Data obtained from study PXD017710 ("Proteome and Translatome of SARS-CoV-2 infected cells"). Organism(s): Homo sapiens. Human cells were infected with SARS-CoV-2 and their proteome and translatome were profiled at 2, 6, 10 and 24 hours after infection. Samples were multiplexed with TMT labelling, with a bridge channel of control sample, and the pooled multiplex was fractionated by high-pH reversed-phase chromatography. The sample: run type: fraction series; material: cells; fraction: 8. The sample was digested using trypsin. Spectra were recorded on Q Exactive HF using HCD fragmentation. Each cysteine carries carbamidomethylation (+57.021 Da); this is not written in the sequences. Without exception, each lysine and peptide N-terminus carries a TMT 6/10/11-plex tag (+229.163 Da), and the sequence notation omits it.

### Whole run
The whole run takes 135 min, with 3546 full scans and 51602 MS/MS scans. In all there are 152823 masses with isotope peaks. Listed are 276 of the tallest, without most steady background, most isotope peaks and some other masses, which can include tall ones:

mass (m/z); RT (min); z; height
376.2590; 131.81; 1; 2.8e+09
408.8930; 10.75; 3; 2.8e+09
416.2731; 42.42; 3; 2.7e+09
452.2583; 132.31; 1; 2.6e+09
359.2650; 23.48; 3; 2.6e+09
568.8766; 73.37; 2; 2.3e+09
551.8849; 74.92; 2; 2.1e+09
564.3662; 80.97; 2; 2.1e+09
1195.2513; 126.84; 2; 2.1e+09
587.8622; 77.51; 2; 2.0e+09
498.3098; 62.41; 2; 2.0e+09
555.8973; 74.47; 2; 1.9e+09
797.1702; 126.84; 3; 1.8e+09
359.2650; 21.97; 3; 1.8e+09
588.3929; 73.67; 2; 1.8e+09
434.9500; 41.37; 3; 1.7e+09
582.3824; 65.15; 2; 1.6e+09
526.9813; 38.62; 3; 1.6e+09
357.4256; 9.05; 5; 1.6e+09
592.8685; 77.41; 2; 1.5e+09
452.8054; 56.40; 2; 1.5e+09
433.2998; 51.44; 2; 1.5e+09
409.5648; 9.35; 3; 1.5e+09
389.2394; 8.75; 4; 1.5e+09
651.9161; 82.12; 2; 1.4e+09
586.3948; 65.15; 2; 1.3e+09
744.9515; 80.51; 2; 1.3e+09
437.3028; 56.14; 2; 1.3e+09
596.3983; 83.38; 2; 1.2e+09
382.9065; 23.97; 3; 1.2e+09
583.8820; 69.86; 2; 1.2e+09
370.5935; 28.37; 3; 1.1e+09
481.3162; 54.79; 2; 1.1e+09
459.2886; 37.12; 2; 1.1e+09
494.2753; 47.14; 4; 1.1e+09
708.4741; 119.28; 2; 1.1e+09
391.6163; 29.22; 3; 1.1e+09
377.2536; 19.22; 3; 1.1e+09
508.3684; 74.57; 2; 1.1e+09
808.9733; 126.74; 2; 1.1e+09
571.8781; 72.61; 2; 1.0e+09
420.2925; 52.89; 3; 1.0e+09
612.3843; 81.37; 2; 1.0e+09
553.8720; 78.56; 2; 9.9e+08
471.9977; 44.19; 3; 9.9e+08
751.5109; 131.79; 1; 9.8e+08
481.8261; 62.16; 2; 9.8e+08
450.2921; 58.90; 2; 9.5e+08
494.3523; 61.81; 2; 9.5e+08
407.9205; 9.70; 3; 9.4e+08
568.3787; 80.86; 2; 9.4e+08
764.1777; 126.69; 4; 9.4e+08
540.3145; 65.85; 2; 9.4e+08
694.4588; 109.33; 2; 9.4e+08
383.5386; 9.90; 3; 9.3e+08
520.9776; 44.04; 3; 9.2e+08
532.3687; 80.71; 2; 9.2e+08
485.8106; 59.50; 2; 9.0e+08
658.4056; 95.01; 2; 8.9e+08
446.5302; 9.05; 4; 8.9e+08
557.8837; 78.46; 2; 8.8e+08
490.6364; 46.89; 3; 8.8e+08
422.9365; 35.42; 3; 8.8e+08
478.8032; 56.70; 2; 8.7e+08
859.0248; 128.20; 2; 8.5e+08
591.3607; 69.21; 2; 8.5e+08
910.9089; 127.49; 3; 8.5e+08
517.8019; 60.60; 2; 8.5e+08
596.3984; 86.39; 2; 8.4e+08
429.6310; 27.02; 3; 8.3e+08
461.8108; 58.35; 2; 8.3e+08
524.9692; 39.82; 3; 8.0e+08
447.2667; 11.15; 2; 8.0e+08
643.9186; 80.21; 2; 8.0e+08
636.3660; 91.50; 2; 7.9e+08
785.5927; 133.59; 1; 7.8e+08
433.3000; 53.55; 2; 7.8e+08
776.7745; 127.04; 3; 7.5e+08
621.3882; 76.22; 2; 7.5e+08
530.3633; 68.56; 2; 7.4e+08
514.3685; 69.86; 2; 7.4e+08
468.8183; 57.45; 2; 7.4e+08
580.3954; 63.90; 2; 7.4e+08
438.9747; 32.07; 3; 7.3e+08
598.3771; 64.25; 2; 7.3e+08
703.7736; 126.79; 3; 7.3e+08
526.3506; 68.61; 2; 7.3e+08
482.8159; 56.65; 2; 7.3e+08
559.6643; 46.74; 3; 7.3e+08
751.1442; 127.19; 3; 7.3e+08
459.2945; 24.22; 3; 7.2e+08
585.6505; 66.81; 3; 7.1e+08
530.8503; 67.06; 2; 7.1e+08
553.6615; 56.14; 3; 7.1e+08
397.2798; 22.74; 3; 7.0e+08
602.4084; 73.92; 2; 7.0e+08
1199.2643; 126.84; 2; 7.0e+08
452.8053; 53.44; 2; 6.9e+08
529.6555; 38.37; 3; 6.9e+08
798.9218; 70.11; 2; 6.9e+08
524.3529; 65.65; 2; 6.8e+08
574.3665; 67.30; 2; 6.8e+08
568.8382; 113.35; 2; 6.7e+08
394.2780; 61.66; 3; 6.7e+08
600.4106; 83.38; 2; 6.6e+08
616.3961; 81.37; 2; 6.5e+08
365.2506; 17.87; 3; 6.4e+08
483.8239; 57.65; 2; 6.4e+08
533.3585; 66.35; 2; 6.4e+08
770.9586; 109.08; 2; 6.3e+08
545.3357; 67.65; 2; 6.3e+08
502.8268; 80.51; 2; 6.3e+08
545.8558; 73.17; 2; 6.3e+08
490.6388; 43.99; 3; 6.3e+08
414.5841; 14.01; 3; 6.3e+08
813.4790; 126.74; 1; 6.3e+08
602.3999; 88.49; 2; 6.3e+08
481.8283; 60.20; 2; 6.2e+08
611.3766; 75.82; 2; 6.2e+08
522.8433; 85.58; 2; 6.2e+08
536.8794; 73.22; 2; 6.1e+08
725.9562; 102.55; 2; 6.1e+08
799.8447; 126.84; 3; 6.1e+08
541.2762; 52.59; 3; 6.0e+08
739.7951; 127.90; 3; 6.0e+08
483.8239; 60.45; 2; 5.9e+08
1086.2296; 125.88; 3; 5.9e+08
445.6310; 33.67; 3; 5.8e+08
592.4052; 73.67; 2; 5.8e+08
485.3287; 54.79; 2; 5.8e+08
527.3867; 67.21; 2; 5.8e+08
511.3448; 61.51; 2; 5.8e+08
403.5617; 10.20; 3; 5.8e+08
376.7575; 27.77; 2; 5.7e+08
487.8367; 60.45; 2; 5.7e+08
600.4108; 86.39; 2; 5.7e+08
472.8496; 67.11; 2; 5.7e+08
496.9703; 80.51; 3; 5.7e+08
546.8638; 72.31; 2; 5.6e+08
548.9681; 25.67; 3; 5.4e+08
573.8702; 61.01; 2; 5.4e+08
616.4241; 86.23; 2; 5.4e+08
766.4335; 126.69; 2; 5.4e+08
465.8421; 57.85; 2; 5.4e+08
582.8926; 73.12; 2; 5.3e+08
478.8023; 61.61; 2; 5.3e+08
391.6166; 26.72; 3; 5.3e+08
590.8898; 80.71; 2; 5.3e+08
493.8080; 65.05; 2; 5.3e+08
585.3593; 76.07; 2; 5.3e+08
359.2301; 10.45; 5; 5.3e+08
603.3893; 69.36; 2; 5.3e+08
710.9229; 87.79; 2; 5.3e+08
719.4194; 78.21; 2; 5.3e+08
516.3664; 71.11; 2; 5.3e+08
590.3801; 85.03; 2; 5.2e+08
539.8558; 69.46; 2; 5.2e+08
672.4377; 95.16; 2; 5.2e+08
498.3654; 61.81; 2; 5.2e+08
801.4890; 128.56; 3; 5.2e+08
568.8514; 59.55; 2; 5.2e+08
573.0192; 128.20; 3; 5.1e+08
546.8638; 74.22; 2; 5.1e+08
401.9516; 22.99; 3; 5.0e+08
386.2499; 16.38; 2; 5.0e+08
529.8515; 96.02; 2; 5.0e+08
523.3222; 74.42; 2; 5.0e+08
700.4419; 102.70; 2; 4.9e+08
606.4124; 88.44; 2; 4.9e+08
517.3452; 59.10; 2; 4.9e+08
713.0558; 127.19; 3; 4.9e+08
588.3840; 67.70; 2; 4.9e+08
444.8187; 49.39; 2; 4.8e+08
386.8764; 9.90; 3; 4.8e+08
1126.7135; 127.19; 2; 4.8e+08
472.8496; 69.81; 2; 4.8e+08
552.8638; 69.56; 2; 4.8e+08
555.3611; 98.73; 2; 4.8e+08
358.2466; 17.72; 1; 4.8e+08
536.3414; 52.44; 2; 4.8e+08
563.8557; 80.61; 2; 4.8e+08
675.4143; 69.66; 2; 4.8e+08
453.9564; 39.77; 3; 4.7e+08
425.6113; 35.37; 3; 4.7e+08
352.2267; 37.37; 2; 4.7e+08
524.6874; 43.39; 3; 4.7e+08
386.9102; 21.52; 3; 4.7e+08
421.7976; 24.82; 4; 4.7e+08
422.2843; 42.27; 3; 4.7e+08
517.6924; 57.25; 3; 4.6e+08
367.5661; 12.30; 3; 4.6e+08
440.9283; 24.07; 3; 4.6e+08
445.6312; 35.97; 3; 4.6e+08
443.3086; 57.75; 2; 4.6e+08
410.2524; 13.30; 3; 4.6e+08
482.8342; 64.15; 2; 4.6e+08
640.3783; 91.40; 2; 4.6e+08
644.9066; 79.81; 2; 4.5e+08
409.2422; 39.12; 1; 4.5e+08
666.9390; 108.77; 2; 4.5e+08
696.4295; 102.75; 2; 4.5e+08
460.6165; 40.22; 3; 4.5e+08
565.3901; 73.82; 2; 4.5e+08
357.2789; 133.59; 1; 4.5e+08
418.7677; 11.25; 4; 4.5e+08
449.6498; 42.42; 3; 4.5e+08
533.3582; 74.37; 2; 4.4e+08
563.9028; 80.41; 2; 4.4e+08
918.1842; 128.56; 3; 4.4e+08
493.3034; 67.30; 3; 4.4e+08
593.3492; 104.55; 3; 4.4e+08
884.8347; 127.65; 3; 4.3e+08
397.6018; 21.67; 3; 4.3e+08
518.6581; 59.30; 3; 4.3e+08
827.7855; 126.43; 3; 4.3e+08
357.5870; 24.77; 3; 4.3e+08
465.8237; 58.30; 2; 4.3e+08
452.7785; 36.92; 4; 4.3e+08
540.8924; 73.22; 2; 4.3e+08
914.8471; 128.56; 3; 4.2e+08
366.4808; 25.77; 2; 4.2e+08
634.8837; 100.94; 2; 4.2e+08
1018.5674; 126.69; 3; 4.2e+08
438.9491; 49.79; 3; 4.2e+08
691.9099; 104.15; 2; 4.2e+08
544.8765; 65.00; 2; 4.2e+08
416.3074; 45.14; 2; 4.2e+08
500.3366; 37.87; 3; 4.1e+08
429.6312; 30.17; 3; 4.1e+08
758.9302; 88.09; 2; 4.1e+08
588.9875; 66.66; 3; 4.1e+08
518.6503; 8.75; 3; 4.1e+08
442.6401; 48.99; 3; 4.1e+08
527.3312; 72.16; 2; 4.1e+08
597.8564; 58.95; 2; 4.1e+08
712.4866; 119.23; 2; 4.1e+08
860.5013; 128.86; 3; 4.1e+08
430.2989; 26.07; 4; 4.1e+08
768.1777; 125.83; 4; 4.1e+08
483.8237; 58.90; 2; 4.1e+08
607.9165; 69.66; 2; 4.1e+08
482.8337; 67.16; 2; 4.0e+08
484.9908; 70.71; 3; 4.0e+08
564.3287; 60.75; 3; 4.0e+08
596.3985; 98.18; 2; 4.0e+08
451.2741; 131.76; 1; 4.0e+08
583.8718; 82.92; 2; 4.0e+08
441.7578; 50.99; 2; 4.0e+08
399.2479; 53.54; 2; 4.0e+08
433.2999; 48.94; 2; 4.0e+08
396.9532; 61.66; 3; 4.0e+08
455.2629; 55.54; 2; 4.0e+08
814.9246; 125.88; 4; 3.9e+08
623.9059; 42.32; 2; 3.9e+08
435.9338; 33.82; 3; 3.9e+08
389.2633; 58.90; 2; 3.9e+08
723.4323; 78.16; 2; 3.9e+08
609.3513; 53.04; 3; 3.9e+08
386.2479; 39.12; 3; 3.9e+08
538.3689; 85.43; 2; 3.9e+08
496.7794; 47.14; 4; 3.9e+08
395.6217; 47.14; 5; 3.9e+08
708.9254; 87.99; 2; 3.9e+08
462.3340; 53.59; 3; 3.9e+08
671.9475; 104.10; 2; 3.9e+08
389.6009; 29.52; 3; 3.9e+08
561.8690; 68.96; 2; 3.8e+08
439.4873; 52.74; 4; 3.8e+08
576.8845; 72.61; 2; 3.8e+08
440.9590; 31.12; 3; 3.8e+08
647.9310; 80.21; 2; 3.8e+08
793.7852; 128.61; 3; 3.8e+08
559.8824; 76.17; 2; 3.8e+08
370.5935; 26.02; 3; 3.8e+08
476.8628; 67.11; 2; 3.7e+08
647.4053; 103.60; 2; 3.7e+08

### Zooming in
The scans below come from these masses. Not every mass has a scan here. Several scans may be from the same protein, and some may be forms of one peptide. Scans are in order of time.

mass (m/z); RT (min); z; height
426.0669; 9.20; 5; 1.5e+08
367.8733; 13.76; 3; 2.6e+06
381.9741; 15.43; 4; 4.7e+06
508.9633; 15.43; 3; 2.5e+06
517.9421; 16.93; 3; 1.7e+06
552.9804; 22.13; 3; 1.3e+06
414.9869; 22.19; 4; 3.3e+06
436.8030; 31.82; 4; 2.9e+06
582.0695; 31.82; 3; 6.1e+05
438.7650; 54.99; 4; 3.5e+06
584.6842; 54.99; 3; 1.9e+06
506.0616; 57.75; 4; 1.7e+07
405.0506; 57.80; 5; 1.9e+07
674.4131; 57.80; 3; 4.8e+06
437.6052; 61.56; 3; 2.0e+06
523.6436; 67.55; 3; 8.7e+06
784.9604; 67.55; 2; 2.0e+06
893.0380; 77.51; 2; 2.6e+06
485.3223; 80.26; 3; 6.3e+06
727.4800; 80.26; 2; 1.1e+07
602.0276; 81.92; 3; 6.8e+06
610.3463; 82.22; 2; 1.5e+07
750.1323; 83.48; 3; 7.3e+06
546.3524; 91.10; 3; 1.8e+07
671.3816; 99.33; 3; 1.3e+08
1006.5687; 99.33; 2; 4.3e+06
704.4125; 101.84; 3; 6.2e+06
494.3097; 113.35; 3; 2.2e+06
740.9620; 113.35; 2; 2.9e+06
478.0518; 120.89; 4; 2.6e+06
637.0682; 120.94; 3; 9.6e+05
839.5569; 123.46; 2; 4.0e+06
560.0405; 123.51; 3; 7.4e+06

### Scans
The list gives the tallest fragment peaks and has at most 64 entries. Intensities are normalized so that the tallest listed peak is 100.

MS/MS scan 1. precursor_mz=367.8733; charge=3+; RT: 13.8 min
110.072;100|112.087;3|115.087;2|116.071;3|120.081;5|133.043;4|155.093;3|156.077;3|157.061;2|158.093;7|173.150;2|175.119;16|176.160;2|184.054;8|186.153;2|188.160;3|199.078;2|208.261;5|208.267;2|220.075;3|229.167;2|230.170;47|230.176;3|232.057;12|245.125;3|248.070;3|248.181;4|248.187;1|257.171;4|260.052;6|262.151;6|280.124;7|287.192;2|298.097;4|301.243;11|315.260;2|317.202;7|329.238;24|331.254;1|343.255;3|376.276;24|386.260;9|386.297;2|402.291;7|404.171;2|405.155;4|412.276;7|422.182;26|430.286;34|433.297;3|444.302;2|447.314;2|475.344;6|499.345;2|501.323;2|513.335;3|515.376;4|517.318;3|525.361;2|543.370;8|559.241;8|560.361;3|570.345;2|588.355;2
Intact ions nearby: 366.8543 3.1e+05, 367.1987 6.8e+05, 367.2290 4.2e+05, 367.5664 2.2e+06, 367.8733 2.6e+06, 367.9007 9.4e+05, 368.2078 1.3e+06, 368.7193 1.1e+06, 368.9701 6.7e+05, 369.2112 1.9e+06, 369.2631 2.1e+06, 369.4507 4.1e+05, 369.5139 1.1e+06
Fragment ions: 175.119 y1, 262.151 y2, 422.182 y3, 559.241 y4, 280.124 y4++, 329.238 b1, 430.286 b2, 543.370 b3, 158.093 y1-NH3, 245.125 y2-NH3, 404.171 y3-H2O, 405.155 y3-NH3, 412.276 b2-H2O, 525.361 b3-H2O, 301.243 a1, 402.291 a2, 515.376 a3, 220.075 CS-CO internal, 248.070 CS internal, 298.097 HC internal, 110.072 Imm-H, 112.087 Imm-R-NH3, 133.043 Imm-C(cam), 230.170 tag ion
Proposed sequence: VTLHCSR
Confidence in the match: near certain
From: Ribonucleases P/MRP protein subunit POP1 (POP1, Q99575)

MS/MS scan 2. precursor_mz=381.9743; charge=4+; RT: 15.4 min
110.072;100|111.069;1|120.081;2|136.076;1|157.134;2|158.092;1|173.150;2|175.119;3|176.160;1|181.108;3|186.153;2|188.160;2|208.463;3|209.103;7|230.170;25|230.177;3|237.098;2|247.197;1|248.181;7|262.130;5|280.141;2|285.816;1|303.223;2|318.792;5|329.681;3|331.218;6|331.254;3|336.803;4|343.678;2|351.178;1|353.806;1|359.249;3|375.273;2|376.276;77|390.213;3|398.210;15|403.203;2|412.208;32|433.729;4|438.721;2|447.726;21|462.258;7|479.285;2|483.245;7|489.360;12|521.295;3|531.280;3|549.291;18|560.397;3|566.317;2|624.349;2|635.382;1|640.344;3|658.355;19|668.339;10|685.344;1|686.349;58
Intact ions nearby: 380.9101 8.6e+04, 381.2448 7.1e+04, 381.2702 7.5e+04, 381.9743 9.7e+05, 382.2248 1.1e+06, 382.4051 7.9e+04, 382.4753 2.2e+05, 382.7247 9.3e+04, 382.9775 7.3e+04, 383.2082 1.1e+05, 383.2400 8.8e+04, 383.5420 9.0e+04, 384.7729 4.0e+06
Fragment ions: 376.276 y1, 489.360 y2, 560.397 y3, 331.218 b1, 462.258 b2, 549.291 b3, 686.349 b4, 343.678 b4++, 412.208 b5++, 447.726 b6++, 483.245 b7++, 359.249 y1-NH3, 531.280 b3-H2O, 668.339 b4-H2O, 403.203 b5-H2O++, 438.721 b6-H2O++, 303.223 a1, 521.295 a3, 658.355 a4, 181.108 HA-CO internal, 209.103 HA internal, 280.141 HAA internal, 351.178 HAAA internal, 110.072 Imm-H, 230.170 tag ion
Proposed sequence: TMSHHAAALK
Confidence in the match: near certain
From: Dual E2 ubiquitin-conjugating enzyme/E3 ubiquitin-protein ligase BIRC6 (BIRC6, Q9NR09)

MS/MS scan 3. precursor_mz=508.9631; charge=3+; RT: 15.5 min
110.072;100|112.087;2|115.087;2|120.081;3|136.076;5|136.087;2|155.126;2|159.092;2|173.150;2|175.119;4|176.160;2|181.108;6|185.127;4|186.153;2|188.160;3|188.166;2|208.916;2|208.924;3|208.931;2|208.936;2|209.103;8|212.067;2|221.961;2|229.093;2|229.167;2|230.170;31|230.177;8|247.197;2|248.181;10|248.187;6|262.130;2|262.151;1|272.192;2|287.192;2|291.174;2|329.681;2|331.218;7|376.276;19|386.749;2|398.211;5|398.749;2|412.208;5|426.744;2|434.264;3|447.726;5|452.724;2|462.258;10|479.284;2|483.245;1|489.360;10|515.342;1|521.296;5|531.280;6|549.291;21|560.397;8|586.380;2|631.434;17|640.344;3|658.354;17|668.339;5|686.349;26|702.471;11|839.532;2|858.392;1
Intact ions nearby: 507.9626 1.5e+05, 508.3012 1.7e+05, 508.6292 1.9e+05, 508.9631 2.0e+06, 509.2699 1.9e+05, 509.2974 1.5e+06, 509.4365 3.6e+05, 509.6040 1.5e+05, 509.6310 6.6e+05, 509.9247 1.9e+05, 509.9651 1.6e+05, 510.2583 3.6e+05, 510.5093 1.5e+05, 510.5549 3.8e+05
The same neutral mass as scan 2, in a different charge state and at about the same time. Shared peaks include scan 2's b3, b4, b5++, b6++, b7++, y1, y2 and y3.
Fragment ions: 376.276 y1, 489.360 y2, 560.397 y3, 631.434 y4, 702.471 y5, 839.532 y6, 331.218 b1, 462.258 b2, 549.291 b3, 686.349 b4, 412.208 b5++, 447.726 b6++, 483.245 b7++, 272.192 y3-NH3++, 531.280 b3-H2O, 668.339 b4-H2O, 434.264 a2, 521.296 a3, 658.354 a4, 181.108 HA-CO internal, 185.127 AL internal, 209.103 HA internal, 110.072 Imm-H, 230.170 tag ion
Proposed sequence: TMSHHAAALK
Confidence in the match: near certain
From: Dual E2 ubiquitin-conjugating enzyme/E3 ubiquitin-protein ligase BIRC6 (BIRC6, Q9NR09)

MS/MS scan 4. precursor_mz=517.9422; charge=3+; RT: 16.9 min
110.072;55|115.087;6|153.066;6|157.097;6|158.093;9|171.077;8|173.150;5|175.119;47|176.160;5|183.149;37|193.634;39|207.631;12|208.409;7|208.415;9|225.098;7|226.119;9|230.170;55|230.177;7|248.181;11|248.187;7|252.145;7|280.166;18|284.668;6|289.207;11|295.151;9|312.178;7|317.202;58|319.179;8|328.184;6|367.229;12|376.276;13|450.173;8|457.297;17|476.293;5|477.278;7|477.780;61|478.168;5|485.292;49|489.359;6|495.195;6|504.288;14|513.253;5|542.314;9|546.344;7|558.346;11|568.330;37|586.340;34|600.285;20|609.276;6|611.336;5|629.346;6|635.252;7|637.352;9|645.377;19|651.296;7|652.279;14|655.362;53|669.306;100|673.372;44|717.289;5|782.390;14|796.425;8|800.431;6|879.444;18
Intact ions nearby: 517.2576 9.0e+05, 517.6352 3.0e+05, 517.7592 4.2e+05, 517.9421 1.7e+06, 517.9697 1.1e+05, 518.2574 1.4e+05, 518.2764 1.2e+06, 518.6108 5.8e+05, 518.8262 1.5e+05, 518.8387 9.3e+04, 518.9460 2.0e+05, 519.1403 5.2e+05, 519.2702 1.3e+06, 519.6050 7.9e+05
Fragment ions: 175.119 y1, 312.178 y2, 513.253 y4, 600.285 y5, 669.306 y6, 782.390 y7, 879.444 y8, 317.202 b1, 485.292 b3, 586.340 b4, 673.372 b5, 158.093 y1-NH3, 295.151 y2-NH3, 651.296 y6-H2O, 652.279 y6-NH3, 568.330 b4-H2O, 655.362 b5-H2O, 289.207 a1, 457.297 a3, 558.346 a4, 645.377 a5, 225.098 SH internal, 280.166 PIS[-18.0106] internal, 110.072 Imm-H, 230.170 tag ion
Proposed sequence: SPATSPIS[-18.0106]SNSHR
Confidence in the match: very likely
From: Dual E2 ubiquitin-conjugating enzyme/E3 ubiquitin-protein ligase BIRC6 (BIRC6, Q9NR09)

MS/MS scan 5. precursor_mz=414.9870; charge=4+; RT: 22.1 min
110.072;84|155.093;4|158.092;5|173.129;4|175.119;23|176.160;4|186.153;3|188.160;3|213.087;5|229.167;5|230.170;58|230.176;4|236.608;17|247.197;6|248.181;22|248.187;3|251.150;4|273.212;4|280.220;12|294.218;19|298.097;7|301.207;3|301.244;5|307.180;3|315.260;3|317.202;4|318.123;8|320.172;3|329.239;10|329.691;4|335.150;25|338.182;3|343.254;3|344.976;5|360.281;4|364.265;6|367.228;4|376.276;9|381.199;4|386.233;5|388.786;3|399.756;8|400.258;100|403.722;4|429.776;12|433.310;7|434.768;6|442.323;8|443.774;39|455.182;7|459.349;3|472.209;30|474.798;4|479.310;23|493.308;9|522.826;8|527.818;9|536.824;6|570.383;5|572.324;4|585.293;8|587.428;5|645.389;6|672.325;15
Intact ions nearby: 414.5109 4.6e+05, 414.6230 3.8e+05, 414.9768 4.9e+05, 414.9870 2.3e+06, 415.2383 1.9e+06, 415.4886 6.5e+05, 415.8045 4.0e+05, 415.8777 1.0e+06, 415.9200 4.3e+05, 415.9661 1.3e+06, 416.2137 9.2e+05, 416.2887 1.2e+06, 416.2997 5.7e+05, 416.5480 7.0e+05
Fragment ions: 175.119 y1, 335.150 y2, 472.209 y3, 236.608 y3++, 585.293 y4, 672.325 y5, 587.428 b1, 294.218 b1++, 400.258 b3++, 443.774 b4++, 493.308 b5++, 536.824 b6++, 158.092 y1-NH3, 318.123 y2-NH3, 455.182 y3-NH3, 434.768 b4-H2O++, 527.818 b6-H2O++, 213.087 PD internal, 251.150 LH internal, 298.097 HC internal, 320.172 SLH-H2O internal, 338.182 SLH internal, 110.072 Imm-H, 230.170 tag ion
Proposed sequence: KPDSVSLHCR
Confidence in the match: near certain
From: Ribonucleases P/MRP protein subunit POP1 (POP1, Q99575)

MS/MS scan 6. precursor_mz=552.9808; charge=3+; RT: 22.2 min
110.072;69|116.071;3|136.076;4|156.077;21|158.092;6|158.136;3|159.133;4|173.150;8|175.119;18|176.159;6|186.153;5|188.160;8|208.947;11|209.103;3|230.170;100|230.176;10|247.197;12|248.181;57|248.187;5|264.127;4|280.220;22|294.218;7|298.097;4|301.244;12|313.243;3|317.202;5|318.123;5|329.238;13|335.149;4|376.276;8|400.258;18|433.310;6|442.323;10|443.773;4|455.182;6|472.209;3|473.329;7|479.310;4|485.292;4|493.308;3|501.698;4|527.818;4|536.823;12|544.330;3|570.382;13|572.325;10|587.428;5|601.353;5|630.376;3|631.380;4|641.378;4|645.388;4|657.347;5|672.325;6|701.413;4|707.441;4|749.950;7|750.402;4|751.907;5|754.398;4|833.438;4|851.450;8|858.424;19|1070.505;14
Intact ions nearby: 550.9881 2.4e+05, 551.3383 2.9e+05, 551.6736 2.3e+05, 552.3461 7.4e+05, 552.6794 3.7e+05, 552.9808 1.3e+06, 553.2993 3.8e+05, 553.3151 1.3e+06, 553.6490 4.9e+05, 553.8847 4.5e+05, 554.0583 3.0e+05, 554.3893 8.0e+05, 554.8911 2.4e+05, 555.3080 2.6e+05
Same neutral mass as scan 5, at another charge and at about the same time. Recurring here: that scan's b3++, b4++, b5++, b6++, y1, y2, y3 and y5.
Fragment ions: 175.119 y1, 335.149 y2, 472.209 y3, 672.325 y5, 858.424 y7, 1070.505 y9, 587.428 b1, 294.218 b1++, 400.258 b3++, 443.773 b4++, 493.308 b5++, 536.823 b6++, 158.092 y1-NH3, 318.123 y2-NH3, 455.182 y3-NH3, 527.818 b6-H2O++, 110.072 Imm-H, 230.170 tag ion
Proposed sequence: KPDSVSLHCR
Confidence in the match: near certain
From: Ribonucleases P/MRP protein subunit POP1 (POP1, Q99575)

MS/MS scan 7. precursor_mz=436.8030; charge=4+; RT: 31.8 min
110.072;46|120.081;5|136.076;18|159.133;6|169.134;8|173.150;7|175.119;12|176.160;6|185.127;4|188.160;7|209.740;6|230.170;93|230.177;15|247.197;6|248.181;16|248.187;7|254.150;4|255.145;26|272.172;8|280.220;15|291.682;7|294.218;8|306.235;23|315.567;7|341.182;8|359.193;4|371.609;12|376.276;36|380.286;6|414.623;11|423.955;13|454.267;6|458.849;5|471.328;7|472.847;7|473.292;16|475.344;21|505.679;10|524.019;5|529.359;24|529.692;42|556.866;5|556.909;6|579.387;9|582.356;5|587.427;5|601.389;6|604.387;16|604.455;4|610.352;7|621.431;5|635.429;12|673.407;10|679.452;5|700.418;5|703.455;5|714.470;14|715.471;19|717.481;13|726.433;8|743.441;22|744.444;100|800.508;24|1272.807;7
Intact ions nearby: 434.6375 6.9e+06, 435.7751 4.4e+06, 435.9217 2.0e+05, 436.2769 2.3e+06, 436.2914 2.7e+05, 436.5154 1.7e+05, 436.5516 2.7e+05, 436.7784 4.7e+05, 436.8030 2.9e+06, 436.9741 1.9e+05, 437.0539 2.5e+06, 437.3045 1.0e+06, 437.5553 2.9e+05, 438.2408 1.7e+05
Fragment ions: 376.276 y1, 475.344 y2, 604.387 y3, 703.455 y4, 800.508 y5, 579.387 y6++, 587.427 b1, 294.218 b1++, 472.847 b2++, 315.567 b2+++, 635.429 b5++, 423.955 b5+++, 230.170 tag ion
Proposed sequence: KKPVEVK
Confidence in the match: near certain
From: FACT complex subunit SSRP1 (SSRP1, Q08945)

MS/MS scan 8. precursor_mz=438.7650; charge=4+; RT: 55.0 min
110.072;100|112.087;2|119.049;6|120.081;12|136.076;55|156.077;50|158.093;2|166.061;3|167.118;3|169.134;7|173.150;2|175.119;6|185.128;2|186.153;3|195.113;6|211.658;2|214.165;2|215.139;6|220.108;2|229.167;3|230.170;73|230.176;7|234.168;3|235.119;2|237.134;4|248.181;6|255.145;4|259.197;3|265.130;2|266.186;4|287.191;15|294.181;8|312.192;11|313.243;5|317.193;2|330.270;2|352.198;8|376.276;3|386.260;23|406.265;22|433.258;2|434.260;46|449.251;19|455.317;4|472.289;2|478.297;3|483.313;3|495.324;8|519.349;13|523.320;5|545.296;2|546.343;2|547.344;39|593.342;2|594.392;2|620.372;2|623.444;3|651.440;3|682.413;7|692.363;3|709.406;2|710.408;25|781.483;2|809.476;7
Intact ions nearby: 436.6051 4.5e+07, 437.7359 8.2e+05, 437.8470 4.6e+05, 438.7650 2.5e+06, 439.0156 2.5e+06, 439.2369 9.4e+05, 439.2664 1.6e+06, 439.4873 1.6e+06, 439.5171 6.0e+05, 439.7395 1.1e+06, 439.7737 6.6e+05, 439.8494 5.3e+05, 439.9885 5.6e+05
Fragment ions: 156.077 y1, 255.145 y2, 352.198 y3, 449.251 y4, 472.289 y6++, 287.191 b1, 434.260 b2, 547.344 b3, 710.408 b4, 809.476 b5, 237.134 y2-H2O, 259.197 a1, 406.265 a2, 519.349 a3, 682.413 a4, 781.483 a5, 167.118 PP-CO internal, 195.113 PP internal, 294.181 PPV internal, 455.317 KP internal, 495.324 HK internal, 594.392 VHK internal, 651.440 KPPV internal, 110.072 Imm-H, 120.081 Imm-F, 136.076 Imm-Y, 230.170 tag ion
Proposed sequence: GFIYVHKPPVH
Confidence in the match: near certain
From: FACT complex subunit SSRP1 (SSRP1, Q08945)

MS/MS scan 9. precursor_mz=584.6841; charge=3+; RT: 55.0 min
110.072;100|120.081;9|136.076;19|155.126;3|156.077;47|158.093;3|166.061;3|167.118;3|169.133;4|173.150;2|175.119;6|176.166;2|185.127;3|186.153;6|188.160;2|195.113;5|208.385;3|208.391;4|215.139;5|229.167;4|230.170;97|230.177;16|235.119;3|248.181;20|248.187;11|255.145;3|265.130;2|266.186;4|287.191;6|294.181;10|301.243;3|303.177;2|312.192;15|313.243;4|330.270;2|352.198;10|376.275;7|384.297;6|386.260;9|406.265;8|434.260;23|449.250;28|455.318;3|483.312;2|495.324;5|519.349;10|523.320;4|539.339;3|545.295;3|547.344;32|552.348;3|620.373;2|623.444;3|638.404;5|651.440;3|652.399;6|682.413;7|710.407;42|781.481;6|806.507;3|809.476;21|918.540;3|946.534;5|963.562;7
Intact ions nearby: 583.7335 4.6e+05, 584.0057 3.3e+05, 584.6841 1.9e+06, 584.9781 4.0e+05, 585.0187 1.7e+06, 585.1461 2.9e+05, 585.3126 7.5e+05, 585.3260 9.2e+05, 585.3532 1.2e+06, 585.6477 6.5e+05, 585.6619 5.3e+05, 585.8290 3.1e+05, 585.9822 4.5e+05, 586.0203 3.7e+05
Same neutral mass as scan 8, at another charge and at about the same time. Shared peaks include scan 8's b2, b3, b4, b5, y1, y2, y3 and y4.
Fragment ions: 156.077 y1, 255.145 y2, 352.198 y3, 449.250 y4, 806.507 y5, 287.191 b1, 434.260 b2, 547.344 b3, 710.407 b4, 809.476 b5, 946.534 b6, 652.399 b7++, 406.265 a2, 519.349 a3, 682.413 a4, 781.481 a5, 918.540 a6, 167.118 PP-CO internal, 195.113 PP internal, 294.181 PPV internal, 455.318 KP internal, 495.324 HK internal, 651.440 KPPV internal, 110.072 Imm-H, 120.081 Imm-F, 136.076 Imm-Y, 230.170 tag ion
Proposed sequence: GFIYVHKPPVH
Confidence in the match: near certain
From: FACT complex subunit SSRP1 (SSRP1, Q08945)

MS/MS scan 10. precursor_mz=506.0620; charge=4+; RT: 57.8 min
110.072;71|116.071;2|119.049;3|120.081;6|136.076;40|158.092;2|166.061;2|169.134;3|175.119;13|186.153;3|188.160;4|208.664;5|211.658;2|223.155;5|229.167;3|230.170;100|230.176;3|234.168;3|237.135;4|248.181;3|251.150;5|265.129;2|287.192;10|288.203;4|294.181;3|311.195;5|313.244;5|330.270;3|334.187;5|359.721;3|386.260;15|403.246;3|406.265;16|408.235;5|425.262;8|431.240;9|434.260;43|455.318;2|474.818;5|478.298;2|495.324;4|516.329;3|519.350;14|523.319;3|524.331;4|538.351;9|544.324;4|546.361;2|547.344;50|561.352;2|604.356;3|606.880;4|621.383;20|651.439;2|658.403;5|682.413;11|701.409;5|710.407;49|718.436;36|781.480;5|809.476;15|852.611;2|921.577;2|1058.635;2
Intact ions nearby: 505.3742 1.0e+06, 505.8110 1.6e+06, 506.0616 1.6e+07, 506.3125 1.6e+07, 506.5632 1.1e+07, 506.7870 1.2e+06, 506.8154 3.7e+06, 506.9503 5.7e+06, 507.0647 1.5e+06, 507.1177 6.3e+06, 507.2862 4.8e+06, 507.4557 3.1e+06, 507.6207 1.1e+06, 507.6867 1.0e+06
Against scan 8, this peptide measures about 269.19 Da heavier. The peaks in common include scan 8's b1, b2, b3, b4 and b5. Shifted by that mass, divided by the ion's charge: scan 8's y1 to 425.262 (y3 here), y2 to 524.331 (y4 here), y3 to 621.383 (y5 here), y4 to 718.436 (y6 here), y6++ to 606.880 (y8++ here).
Fragment ions: 175.119 y1, 288.203 y2, 425.262 y3, 524.331 y4, 621.383 y5, 311.195 y5++, 718.436 y6, 359.721 y6++, 538.351 y7++, 606.880 y8++, 287.192 b1, 434.260 b2, 547.344 b3, 710.407 b4, 809.476 b5, 158.092 y1-NH3, 408.235 y3-NH3, 604.356 y5-NH3, 701.409 y6-NH3, 406.265 a2, 519.350 a3, 682.413 a4, 781.480 a5, 223.155 HI-CO internal, 237.135 VH internal, 251.150 HI internal, 294.181 PPV internal, 334.187 PVH internal, 431.240 PPVH internal, 455.318 KP internal, 495.324 HK internal, 544.324 PPVHI internal, 651.439 KPPV internal, 110.072 Imm-H, 120.081 Imm-F, 136.076 Imm-Y, 230.170 tag ion
Proposed sequence: GFIYVHKPPVHIR
Confidence in the match: near certain
From: FACT complex subunit SSRP1 (SSRP1, Q08945)

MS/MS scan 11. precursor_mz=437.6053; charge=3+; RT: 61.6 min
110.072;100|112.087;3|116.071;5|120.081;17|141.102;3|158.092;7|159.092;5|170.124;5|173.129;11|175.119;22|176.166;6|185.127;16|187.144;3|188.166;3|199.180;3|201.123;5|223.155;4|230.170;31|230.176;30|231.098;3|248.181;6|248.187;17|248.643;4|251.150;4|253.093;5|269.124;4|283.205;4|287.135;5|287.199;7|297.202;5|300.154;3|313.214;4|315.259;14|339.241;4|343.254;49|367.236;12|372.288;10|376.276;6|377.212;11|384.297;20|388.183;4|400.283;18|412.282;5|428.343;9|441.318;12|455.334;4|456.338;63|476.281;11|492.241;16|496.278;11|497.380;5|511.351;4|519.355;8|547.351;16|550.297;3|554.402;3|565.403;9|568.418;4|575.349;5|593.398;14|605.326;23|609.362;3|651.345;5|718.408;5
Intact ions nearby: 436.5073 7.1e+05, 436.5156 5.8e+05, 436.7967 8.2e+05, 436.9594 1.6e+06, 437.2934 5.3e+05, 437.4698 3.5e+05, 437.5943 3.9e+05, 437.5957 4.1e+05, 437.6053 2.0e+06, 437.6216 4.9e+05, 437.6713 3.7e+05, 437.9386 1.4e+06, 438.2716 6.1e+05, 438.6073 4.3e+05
Fragment ions: 175.119 y1, 492.241 y4, 605.326 y5, 718.408 y6, 343.254 b1, 456.338 b2, 593.398 b3, 297.202 b3++, 158.092 y1-NH3, 287.135 y2-NH3, 388.183 y3-NH3, 315.259 a1, 428.343 a2, 565.403 a3, 173.129 LS-CO internal, 201.123 LS internal, 223.155 IH-CO internal, 231.098 TE internal, 251.150 IH internal, 110.072 Imm-H, 112.087 Imm-R-NH3, 230.170 tag ion
Proposed sequence: LIHILSTER
Confidence in the match: near certain
From: Dual E2 ubiquitin-conjugating enzyme/E3 ubiquitin-protein ligase BIRC6 (BIRC6, Q9NR09)

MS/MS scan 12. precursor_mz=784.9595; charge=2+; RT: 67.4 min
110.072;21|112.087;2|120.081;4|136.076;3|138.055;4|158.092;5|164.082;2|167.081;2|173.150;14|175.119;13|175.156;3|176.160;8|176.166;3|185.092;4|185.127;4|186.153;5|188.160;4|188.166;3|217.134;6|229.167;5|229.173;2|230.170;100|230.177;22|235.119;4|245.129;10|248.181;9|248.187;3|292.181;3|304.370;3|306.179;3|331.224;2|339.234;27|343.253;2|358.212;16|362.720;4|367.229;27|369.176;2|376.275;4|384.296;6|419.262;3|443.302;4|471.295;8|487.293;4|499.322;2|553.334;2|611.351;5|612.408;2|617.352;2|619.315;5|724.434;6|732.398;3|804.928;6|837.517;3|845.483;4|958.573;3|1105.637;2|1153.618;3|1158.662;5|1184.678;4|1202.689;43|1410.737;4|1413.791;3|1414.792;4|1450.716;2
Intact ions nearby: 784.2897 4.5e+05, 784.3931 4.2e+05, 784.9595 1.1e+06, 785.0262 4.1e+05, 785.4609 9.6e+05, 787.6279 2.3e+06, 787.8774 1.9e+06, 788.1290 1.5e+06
Fragment ions: 175.119 y1, 619.315 y6, 732.398 y7, 845.483 y8, 958.573 y9, 1105.637 y10, 1202.689 y11, 367.229 b1, 611.351 b3, 724.434 b4, 837.517 b5, 158.092 y1-NH3, 1184.678 y11-H2O, 339.234 a1, 358.212 PFL internal, 471.295 PFLL internal, 110.072 Imm-H, 112.087 Imm-R-NH3, 120.081 Imm-F, 230.170 tag ion
Proposed sequence: HPFLLLGTTANR
Confidence in the match: near certain
From: Mannose-1-phosphate guanylyltransferase regulatory subunit alpha (GMPPA, Q96IJ6)

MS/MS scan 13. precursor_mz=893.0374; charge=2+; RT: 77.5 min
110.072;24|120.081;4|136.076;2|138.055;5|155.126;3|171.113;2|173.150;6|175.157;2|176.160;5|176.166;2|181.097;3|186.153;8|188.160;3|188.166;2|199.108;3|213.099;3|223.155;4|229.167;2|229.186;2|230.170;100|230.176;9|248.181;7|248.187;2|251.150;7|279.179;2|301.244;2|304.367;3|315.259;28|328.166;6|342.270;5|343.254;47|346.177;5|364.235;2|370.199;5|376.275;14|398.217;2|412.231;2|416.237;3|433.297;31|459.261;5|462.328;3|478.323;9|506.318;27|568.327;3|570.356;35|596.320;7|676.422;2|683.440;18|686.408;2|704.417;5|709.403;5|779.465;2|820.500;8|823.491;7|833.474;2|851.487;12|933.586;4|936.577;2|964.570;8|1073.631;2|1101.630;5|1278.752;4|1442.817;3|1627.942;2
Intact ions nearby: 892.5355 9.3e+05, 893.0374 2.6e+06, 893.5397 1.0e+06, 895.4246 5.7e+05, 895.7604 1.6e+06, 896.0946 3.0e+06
Fragment ions: 376.275 y1, 433.297 y2, 570.356 y3, 683.440 y4, 820.500 y5, 933.586 y6, 1278.752 y9, 343.254 b1, 506.318 b2, 704.417 b4, 851.487 b5, 964.570 b6, 1101.630 b7, 686.408 b4-H2O, 833.474 b5-H2O, 315.259 a1, 478.323 a2, 676.422 a4, 823.491 a5, 936.577 a6, 1073.631 a7, 171.113 PT-CO internal, 181.097 PT-H2O internal, 199.108 PT internal, 223.155 LH-CO internal, 251.150 LH internal, 328.166 PTF-H2O internal, 346.177 PTF internal, 364.235 LHL internal, 398.217 FLH internal, 459.261 PTFL internal, 596.320 PTFLH internal, 709.403 PTFLHL internal, 110.072 Imm-H, 120.081 Imm-F, 136.076 Imm-Y, 230.170 tag ion
Proposed sequence: IYPTFLHLHGK at M+1
Confidence in the match: near certain
From: FACT complex subunit SSRP1 (SSRP1, Q08945)

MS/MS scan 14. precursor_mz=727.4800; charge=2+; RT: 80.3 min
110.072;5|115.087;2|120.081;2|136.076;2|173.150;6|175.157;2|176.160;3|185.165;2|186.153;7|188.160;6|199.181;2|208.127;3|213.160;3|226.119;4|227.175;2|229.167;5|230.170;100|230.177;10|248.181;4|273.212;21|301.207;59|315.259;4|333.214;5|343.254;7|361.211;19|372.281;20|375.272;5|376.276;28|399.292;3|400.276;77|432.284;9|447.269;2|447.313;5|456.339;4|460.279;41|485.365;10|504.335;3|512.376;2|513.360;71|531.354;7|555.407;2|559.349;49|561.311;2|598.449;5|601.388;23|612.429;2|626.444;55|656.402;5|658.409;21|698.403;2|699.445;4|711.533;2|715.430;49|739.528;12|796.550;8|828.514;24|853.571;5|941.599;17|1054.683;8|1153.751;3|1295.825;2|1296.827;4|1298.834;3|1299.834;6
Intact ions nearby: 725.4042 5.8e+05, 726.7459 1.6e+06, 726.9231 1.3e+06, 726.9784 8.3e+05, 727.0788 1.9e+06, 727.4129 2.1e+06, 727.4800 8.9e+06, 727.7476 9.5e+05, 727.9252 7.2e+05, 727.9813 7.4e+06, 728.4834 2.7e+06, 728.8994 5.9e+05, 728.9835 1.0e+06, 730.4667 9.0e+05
Fragment ions: 376.276 y1, 504.335 y2, 601.388 y3, 658.409 y4, 715.430 y5, 828.514 y6, 941.599 y7, 1054.683 y8, 1153.751 y9, 301.207 b1, 400.276 b2, 513.360 b3, 626.444 b4, 739.528 b5, 796.550 b6, 853.571 b7, 698.403 y5-NH3, 273.212 a1, 372.281 a2, 485.365 a3, 598.449 a4, 711.533 a5, 185.165 VI-CO internal, 199.181 IL-CO internal, 213.160 VI internal, 226.119 PQ internal, 227.175 IL internal, 230.170 tag ion
Proposed sequence: AVILIGGPQK
Confidence in the match: near certain
From: Mannose-1-phosphate guanylyltransferase regulatory subunit alpha (GMPPA, Q96IJ6)

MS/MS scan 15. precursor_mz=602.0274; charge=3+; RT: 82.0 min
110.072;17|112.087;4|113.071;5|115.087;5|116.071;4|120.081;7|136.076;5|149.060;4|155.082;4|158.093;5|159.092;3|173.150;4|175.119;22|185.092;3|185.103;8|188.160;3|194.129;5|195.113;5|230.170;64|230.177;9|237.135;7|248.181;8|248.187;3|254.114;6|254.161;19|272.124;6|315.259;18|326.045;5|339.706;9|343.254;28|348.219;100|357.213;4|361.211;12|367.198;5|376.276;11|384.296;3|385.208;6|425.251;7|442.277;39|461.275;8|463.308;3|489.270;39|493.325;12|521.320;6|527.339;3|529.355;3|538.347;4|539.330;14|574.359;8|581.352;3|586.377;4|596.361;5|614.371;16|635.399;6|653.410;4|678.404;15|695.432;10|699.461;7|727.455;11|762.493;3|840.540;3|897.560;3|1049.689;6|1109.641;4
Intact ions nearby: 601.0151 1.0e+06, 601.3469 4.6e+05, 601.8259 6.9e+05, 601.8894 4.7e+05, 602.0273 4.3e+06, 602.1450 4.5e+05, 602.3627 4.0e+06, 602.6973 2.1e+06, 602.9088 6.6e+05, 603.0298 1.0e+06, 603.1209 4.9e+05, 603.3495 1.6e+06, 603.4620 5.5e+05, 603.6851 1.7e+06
Fragment ions: 175.119 y1, 442.277 y4, 695.432 y6, 348.219 y6++, 343.254 b1, 527.339 b3, 614.371 b4, 727.455 b5, 840.540 b6, 897.560 b7, 1109.641 b9, 158.093 y1-NH3, 425.251 y4-NH3, 581.352 y5-NH3, 678.404 y6-NH3, 339.706 y6-NH3++, 315.259 a1, 586.377 a4, 699.461 a5, 155.082 GP internal, 185.092 PS internal, 254.114 PSS-H2O internal, 254.161 PR internal, 272.124 PSS internal, 385.208 PSSL internal, 521.320 PRPGL internal, 112.087 Imm-R-NH3, 230.170 tag ion
Proposed sequence: LPSSLLGPDPRPGLR
Confidence in the match: near certain
From: LEM domain-containing protein 2 (LEMD2, Q8NC56)

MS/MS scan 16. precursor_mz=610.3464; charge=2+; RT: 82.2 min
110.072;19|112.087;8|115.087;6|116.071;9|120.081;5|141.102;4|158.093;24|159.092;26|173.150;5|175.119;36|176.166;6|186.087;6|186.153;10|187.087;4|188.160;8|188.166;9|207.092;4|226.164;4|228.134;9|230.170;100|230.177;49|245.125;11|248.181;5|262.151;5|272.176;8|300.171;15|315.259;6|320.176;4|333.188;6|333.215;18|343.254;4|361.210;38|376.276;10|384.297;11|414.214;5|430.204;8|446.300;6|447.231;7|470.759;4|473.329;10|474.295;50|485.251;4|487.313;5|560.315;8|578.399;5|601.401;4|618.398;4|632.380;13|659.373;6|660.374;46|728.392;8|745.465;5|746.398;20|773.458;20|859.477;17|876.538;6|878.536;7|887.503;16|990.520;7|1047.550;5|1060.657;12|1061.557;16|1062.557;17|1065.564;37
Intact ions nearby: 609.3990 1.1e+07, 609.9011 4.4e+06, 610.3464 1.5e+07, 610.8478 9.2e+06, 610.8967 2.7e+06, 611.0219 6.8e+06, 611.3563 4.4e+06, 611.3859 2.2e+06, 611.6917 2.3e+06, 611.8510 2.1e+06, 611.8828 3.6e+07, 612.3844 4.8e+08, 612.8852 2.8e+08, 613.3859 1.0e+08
Fragment ions: 175.119 y1, 262.151 y2, 333.188 y3, 447.231 y4, 560.315 y5, 746.398 y6, 859.477 y7, 361.210 b1, 474.295 b2, 660.374 b3, 773.458 b4, 887.503 b5, 158.093 y1-NH3, 245.125 y2-NH3, 430.204 y4-NH3, 333.215 a1, 446.300 a2, 632.380 a3, 745.465 a4, 186.087 NA internal, 228.134 LN internal, 272.176 LW-CO internal, 300.171 LW internal, 414.214 WLN internal, 485.251 WLNA internal, 112.087 Imm-R-NH3, 159.092 Imm-W, 230.170 tag ion
Proposed sequence: MLWLNASR
Confidence in the match: near certain
From: FACT complex subunit SSRP1 (SSRP1, Q08945)

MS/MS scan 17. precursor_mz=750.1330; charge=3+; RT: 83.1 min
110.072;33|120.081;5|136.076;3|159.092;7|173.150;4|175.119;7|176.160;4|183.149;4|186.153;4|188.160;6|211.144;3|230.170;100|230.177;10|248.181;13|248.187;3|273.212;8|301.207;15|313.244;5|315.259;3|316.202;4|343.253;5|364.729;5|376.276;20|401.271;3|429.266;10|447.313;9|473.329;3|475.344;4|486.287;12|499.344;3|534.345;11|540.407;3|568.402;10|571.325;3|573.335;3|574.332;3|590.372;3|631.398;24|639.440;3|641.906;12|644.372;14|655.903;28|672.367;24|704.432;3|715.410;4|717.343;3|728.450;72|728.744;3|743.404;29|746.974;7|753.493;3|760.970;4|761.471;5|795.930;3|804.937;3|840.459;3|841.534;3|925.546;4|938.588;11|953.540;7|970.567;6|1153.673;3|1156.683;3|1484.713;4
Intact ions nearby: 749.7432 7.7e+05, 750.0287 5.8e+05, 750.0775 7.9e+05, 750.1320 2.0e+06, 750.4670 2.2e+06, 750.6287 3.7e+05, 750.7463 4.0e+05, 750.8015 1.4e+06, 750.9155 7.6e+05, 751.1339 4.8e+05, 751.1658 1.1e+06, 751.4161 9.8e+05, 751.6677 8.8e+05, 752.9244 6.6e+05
Fragment ions: 376.276 y1, 447.313 y2, 534.345 y3, 631.398 y4, 316.202 y4++, 728.450 y5, 364.729 y5++, 841.534 y6, 938.588 y7, 753.493 y10++, 301.207 b1, 429.266 b2, 486.287 b3, 672.367 b4, 743.404 b5, 840.459 b6, 953.540 b7, 655.903 b8++, 704.432 b9++, 760.970 b10++, 273.212 a1, 401.271 a2, 644.372 a4, 715.410 a5, 925.546 a7, 183.149 PL-CO internal, 211.144 PL internal, 568.402 PLK internal, 639.440 APLK internal, 159.092 Imm-W, 230.170 tag ion, 761.471 b10++ M+1
Proposed sequence: AQGWAPLKPLPPSAK
Confidence in the match: near certain
From: Copine-1 (CPNE1, Q99829)

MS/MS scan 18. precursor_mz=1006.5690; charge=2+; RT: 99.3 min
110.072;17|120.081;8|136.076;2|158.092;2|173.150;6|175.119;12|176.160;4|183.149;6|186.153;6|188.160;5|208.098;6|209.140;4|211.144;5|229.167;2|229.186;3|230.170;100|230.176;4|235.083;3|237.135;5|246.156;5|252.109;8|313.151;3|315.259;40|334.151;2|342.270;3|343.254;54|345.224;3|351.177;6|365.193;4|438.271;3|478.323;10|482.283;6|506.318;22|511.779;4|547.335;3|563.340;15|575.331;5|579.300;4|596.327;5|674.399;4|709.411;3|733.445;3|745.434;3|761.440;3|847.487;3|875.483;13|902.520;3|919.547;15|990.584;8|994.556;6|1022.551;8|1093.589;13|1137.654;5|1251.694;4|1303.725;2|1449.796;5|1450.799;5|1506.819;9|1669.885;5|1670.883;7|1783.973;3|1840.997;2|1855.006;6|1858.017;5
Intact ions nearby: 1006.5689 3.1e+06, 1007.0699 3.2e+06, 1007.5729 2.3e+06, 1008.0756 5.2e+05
Fragment ions: 175.119 y1, 246.156 y2, 345.224 y3, 482.283 y4, 596.327 y5, 709.411 y6, 919.547 y8, 990.584 y9, 1137.654 y10, 1251.694 y11, 1449.796 y13, 1506.819 y14, 1669.885 y15, 343.254 b1, 506.318 b2, 563.340 b3, 761.440 b5, 875.483 b6, 1022.551 b7, 1093.589 b8, 1303.725 b10, 158.092 y1-NH3, 579.300 y5-NH3, 902.520 y8-NH3, 315.259 a1, 478.323 a2, 733.445 a5, 847.487 a6, 994.556 a7, 183.149 PI-CO internal, 209.140 HV-CO internal, 211.144 PI internal, 237.135 HV internal, 252.109 NH internal, 313.151 PTN internal, 351.177 NHV internal, 365.193 INH internal, 438.271 PIIN internal, 575.331 PIINH internal, 674.399 PIINHV internal, 110.072 Imm-H, 120.081 Imm-F, 136.076 Imm-Y, 230.170 tag ion, 1450.799 y13 M+1, 1670.883 y15 M+1
Proposed sequence: LYGPTNFAPIINHVAR
Confidence in the match: near certain
From: Copine-1 (CPNE1, Q99829)

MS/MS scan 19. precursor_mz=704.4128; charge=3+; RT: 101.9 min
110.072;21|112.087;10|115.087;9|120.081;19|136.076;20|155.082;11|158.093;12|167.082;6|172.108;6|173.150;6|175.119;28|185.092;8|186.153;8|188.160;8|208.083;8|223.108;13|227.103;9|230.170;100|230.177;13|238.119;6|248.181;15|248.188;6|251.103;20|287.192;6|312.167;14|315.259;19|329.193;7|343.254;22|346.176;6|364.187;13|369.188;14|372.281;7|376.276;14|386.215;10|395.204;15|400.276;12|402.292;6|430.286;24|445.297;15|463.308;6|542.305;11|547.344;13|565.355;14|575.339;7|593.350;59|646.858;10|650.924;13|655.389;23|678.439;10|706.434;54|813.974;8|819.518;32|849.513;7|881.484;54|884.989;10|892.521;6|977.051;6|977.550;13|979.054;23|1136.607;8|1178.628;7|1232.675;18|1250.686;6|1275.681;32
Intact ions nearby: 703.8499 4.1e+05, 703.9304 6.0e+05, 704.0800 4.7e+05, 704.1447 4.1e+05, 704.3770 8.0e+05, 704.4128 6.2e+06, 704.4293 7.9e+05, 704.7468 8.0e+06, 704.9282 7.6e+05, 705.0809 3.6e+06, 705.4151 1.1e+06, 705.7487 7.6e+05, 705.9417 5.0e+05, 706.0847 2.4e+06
Fragment ions: 175.119 y1, 329.193 y3, 386.215 y4, 542.305 y6, 655.389 y7, 881.484 y9, 646.858 y13++, 884.989 y17++, 343.254 b1, 430.286 b2, 593.350 b3, 706.434 b4, 819.518 b5, 813.974 b13++, 158.093 y1-NH3, 312.167 y3-NH3, 369.188 y4-NH3, 1178.628 y12-NH3, 1275.681 y13-NH3, 575.339 b3-H2O, 315.259 a1, 402.292 a2, 565.355 a3, 678.439 a4, 155.082 GP internal, 167.082 PS-H2O internal, 185.092 PS internal, 223.108 SY-CO internal, 227.103 PE internal, 251.103 SY internal, 346.176 SYL-H2O internal, 364.187 SYL internal, 112.087 Imm-R-NH3, 136.076 Imm-Y, 230.170 tag ion
Proposed sequence: LSYLLPSARPELGVGPGR
Confidence in the match: near certain
From: Dual E2 ubiquitin-conjugating enzyme/E3 ubiquitin-protein ligase BIRC6 (BIRC6, Q9NR09)

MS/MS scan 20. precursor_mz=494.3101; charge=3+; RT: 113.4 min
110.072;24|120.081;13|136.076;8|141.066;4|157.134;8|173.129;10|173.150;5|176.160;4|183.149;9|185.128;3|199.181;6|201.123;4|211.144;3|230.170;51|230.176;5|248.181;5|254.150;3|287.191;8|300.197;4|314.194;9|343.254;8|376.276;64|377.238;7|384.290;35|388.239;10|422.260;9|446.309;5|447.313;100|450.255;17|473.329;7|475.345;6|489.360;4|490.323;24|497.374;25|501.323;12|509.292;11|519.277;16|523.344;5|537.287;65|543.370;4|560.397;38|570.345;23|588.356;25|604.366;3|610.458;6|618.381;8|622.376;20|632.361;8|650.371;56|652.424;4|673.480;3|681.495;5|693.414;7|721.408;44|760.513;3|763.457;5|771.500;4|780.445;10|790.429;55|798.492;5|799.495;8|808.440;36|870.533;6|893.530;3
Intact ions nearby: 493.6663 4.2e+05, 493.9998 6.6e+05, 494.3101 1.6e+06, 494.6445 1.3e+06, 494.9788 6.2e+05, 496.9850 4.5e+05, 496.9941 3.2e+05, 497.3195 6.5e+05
Fragment ions: 376.276 y1, 447.313 y2, 560.397 y3, 673.480 y4, 760.513 y5, 287.191 b1, 450.255 b2, 537.287 b3, 650.371 b4, 721.408 b5, 808.440 b6, 543.370 y3-NH3, 519.277 b3-H2O, 632.361 b4-H2O, 790.429 b6-H2O, 422.260 a2, 509.292 a3, 622.376 a4, 693.414 a5, 780.445 a6, 157.134 LA-CO internal, 173.129 SL-CO internal, 185.128 LA internal, 201.123 SL internal, 136.076 Imm-Y, 230.170 tag ion
Proposed sequence: GYSLASLLAK
Confidence in the match: near certain
From: Dual E2 ubiquitin-conjugating enzyme/E3 ubiquitin-protein ligase BIRC6 (BIRC6, Q9NR09)

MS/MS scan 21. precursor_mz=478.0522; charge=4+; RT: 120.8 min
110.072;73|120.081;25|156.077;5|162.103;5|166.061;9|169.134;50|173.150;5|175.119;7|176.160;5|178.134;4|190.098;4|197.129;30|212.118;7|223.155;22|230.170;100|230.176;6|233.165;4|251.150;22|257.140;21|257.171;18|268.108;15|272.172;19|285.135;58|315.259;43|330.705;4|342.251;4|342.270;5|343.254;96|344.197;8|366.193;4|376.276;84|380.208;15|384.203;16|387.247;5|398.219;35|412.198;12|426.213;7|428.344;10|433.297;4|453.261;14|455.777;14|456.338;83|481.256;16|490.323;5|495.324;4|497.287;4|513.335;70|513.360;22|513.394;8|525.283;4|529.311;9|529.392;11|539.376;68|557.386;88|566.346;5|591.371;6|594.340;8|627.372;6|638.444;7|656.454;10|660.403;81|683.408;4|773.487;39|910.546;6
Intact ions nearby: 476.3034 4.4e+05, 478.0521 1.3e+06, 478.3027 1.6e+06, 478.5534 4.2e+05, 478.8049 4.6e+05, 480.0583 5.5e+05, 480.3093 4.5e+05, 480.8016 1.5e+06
Fragment ions: 376.276 y1, 513.335 y2, 257.171 y2++, 660.403 y3, 330.705 y3++, 773.487 y4, 387.247 y4++, 910.546 y5, 455.777 y5++, 529.311 y6++, 627.372 y8++, 343.254 b1, 456.338 b2, 557.386 b3, 656.454 b4, 495.324 y2-H2O, 539.376 b3-H2O, 638.444 b4-H2O, 315.259 a1, 428.344 a2, 529.392 a3, 169.134 VP-CO internal, 197.129 VP internal, 223.155 HL-CO internal, 251.150 HL internal, 257.140 FH-CO internal, 285.135 FH internal, 344.197 PVF internal, 384.203 VFH internal, 398.219 FHL internal, 481.256 PVFH internal, 497.287 VFHL internal, 594.340 PVFHL internal, 110.072 Imm-H, 120.081 Imm-F, 230.170 tag ion
Proposed sequence: IITVPVFHLFHK
Confidence in the match: near certain
From: Dual E2 ubiquitin-conjugating enzyme/E3 ubiquitin-protein ligase BIRC6 (BIRC6, Q9NR09)

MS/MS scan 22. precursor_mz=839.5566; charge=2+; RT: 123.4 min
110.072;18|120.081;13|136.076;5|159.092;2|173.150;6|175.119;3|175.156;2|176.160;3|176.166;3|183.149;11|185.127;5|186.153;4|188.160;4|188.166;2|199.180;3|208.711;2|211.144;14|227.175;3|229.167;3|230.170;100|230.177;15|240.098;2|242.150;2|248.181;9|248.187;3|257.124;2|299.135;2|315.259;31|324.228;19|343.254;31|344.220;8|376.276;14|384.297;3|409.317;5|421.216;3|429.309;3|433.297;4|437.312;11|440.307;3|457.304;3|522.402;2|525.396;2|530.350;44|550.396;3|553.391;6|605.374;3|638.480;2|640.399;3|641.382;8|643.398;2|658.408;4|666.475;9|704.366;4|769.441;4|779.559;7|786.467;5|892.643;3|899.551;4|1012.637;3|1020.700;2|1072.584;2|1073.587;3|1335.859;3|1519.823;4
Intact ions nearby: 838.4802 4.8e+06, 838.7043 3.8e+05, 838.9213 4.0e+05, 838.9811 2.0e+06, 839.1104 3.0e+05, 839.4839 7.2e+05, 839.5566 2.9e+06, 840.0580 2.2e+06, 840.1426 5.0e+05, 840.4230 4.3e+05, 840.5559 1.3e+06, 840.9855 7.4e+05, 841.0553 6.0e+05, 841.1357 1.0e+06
Fragment ions: 376.276 y1, 433.297 y2, 530.350 y3, 658.408 y4, 786.467 y5, 899.551 y6, 1012.637 y7, 1335.859 y10, 343.254 b1, 440.307 b2, 553.391 b3, 666.475 b4, 779.559 b5, 892.643 b6, 1020.700 b7, 640.399 y4-H2O, 641.382 y4-NH3, 769.441 y5-NH3, 315.259 a1, 525.396 a3, 638.480 a4, 324.228 PIL internal, 437.312 PILL internal, 550.396 PILLI internal, 230.170 tag ion
Proposed sequence: IPILLIQQPGK
Confidence in the match: near certain
From: Ribonucleases P/MRP protein subunit POP1 (POP1, Q99575)

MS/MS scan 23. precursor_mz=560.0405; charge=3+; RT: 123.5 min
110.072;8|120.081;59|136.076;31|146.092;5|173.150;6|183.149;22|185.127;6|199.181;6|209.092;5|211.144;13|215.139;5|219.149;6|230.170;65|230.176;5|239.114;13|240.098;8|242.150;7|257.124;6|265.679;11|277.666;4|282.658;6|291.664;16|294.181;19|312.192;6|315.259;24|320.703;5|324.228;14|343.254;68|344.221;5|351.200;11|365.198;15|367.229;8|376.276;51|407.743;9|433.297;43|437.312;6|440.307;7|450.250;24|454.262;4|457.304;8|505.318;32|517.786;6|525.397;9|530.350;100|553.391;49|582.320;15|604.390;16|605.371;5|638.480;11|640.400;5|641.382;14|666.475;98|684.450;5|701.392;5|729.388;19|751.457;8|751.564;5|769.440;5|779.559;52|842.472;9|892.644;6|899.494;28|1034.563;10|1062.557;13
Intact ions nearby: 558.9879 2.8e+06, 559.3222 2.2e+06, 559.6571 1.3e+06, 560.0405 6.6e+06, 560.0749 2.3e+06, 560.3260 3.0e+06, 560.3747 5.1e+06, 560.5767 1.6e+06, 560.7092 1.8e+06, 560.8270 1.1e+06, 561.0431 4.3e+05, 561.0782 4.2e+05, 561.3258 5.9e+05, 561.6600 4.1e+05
The same neutral mass as scan 22, in a different charge state and at about the same time. Recurring here: that scan's b2, b3, b4, b5, b6, y1, y2 and y3.
Fragment ions: 376.276 y1, 433.297 y2, 530.350 y3, 265.679 y3++, 343.254 b1, 440.307 b2, 553.391 b3, 666.475 b4, 779.559 b5, 892.644 b6, 640.400 y4-H2O, 641.382 y4-NH3, 769.440 y5-NH3, 315.259 a1, 525.397 a3, 638.480 a4, 751.564 a5, 183.149 PI-CO internal, 211.144 PI internal, 242.150 IQ internal, 257.124 QQ internal, 324.228 PIL internal, 437.312 PILL internal, 230.170 tag ion
Proposed sequence: IPILLIQQPGK
Confidence in the match: near certain
From: Ribonucleases P/MRP protein subunit POP1 (POP1, Q99575)

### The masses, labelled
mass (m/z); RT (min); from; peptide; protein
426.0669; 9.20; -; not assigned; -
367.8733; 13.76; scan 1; VTLHCSR; POP1
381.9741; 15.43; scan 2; TMSHHAAALK; BIRC6
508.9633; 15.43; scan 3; TMSHHAAALK; BIRC6
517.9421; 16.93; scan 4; SPATSPIS[-18.0106]SNSHR; BIRC6
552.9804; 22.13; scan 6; KPDSVSLHCR; POP1
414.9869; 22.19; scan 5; KPDSVSLHCR; POP1
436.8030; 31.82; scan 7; KKPVEVK; SSRP1
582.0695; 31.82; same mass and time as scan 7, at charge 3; KKPVEVK; SSRP1
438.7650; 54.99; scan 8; GFIYVHKPPVH; SSRP1
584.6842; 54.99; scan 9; GFIYVHKPPVH; SSRP1
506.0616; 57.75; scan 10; GFIYVHKPPVHIR; SSRP1
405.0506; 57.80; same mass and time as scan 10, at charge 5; GFIYVHKPPVHIR; SSRP1
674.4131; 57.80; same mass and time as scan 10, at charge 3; GFIYVHKPPVHIR; SSRP1
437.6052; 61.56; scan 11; LIHILSTER; BIRC6
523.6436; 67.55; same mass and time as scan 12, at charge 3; HPFLLLGTTANR; GMPPA
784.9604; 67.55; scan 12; HPFLLLGTTANR; GMPPA
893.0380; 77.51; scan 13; IYPTFLHLHGK at M+1; SSRP1
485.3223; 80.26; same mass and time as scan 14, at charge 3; AVILIGGPQK; GMPPA
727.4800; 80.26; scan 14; AVILIGGPQK; GMPPA
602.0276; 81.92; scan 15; LPSSLLGPDPRPGLR; LEMD2
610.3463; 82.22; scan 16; MLWLNASR; SSRP1
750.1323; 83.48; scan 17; AQGWAPLKPLPPSAK; CPNE1
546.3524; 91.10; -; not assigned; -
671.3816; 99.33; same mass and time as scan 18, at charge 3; LYGPTNFAPIINHVAR; CPNE1
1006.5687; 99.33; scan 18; LYGPTNFAPIINHVAR; CPNE1
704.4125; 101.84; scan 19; LSYLLPSARPELGVGPGR; BIRC6
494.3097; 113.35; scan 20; GYSLASLLAK; BIRC6
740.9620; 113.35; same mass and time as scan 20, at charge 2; GYSLASLLAK; BIRC6
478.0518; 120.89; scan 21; IITVPVFHLFHK; BIRC6
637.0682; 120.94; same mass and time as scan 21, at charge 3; IITVPVFHLFHK; BIRC6
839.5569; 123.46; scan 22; IPILLIQQPGK; POP1
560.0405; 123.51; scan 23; IPILLIQQPGK; POP1

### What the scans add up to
- Scans 1, 5, 6, 22 and 23: 3 peptides of Ribonucleases P/MRP protein subunit POP1 (POP1, Q99575). These scans cover residues 473-482, 595-605 and 955-961 of its 1024 residues.
- Scans 2, 3, 4, 11, 19, 20 and 21: 6 peptides of Dual E2 ubiquitin-conjugating enzyme/E3 ubiquitin-protein ligase BIRC6 (BIRC6, Q9NR09). These scans cover residues 259-276, 577-589, 1256-1265, 2815-2823, 3959-3970 and 4789-4798 of its 4857 residues.
- Scans 7, 8, 9, 10, 13 and 16: 5 peptides of FACT complex subunit SSRP1 (SSRP1, Q08945). These scans cover residues 218-228, 358-370, 533-539 and 555-562 of its 709 residues.
- Scans 12 and 14: 2 peptides of Mannose-1-phosphate guanylyltransferase regulatory subunit alpha (GMPPA, Q96IJ6). These scans cover residues 4-13 and 135-146 of its 420 residues.
- Scans 17 and 18: 2 peptides of Copine-1 (CPNE1, Q99829). These scans cover residues 385-400 and 515-529 of its 537 residues.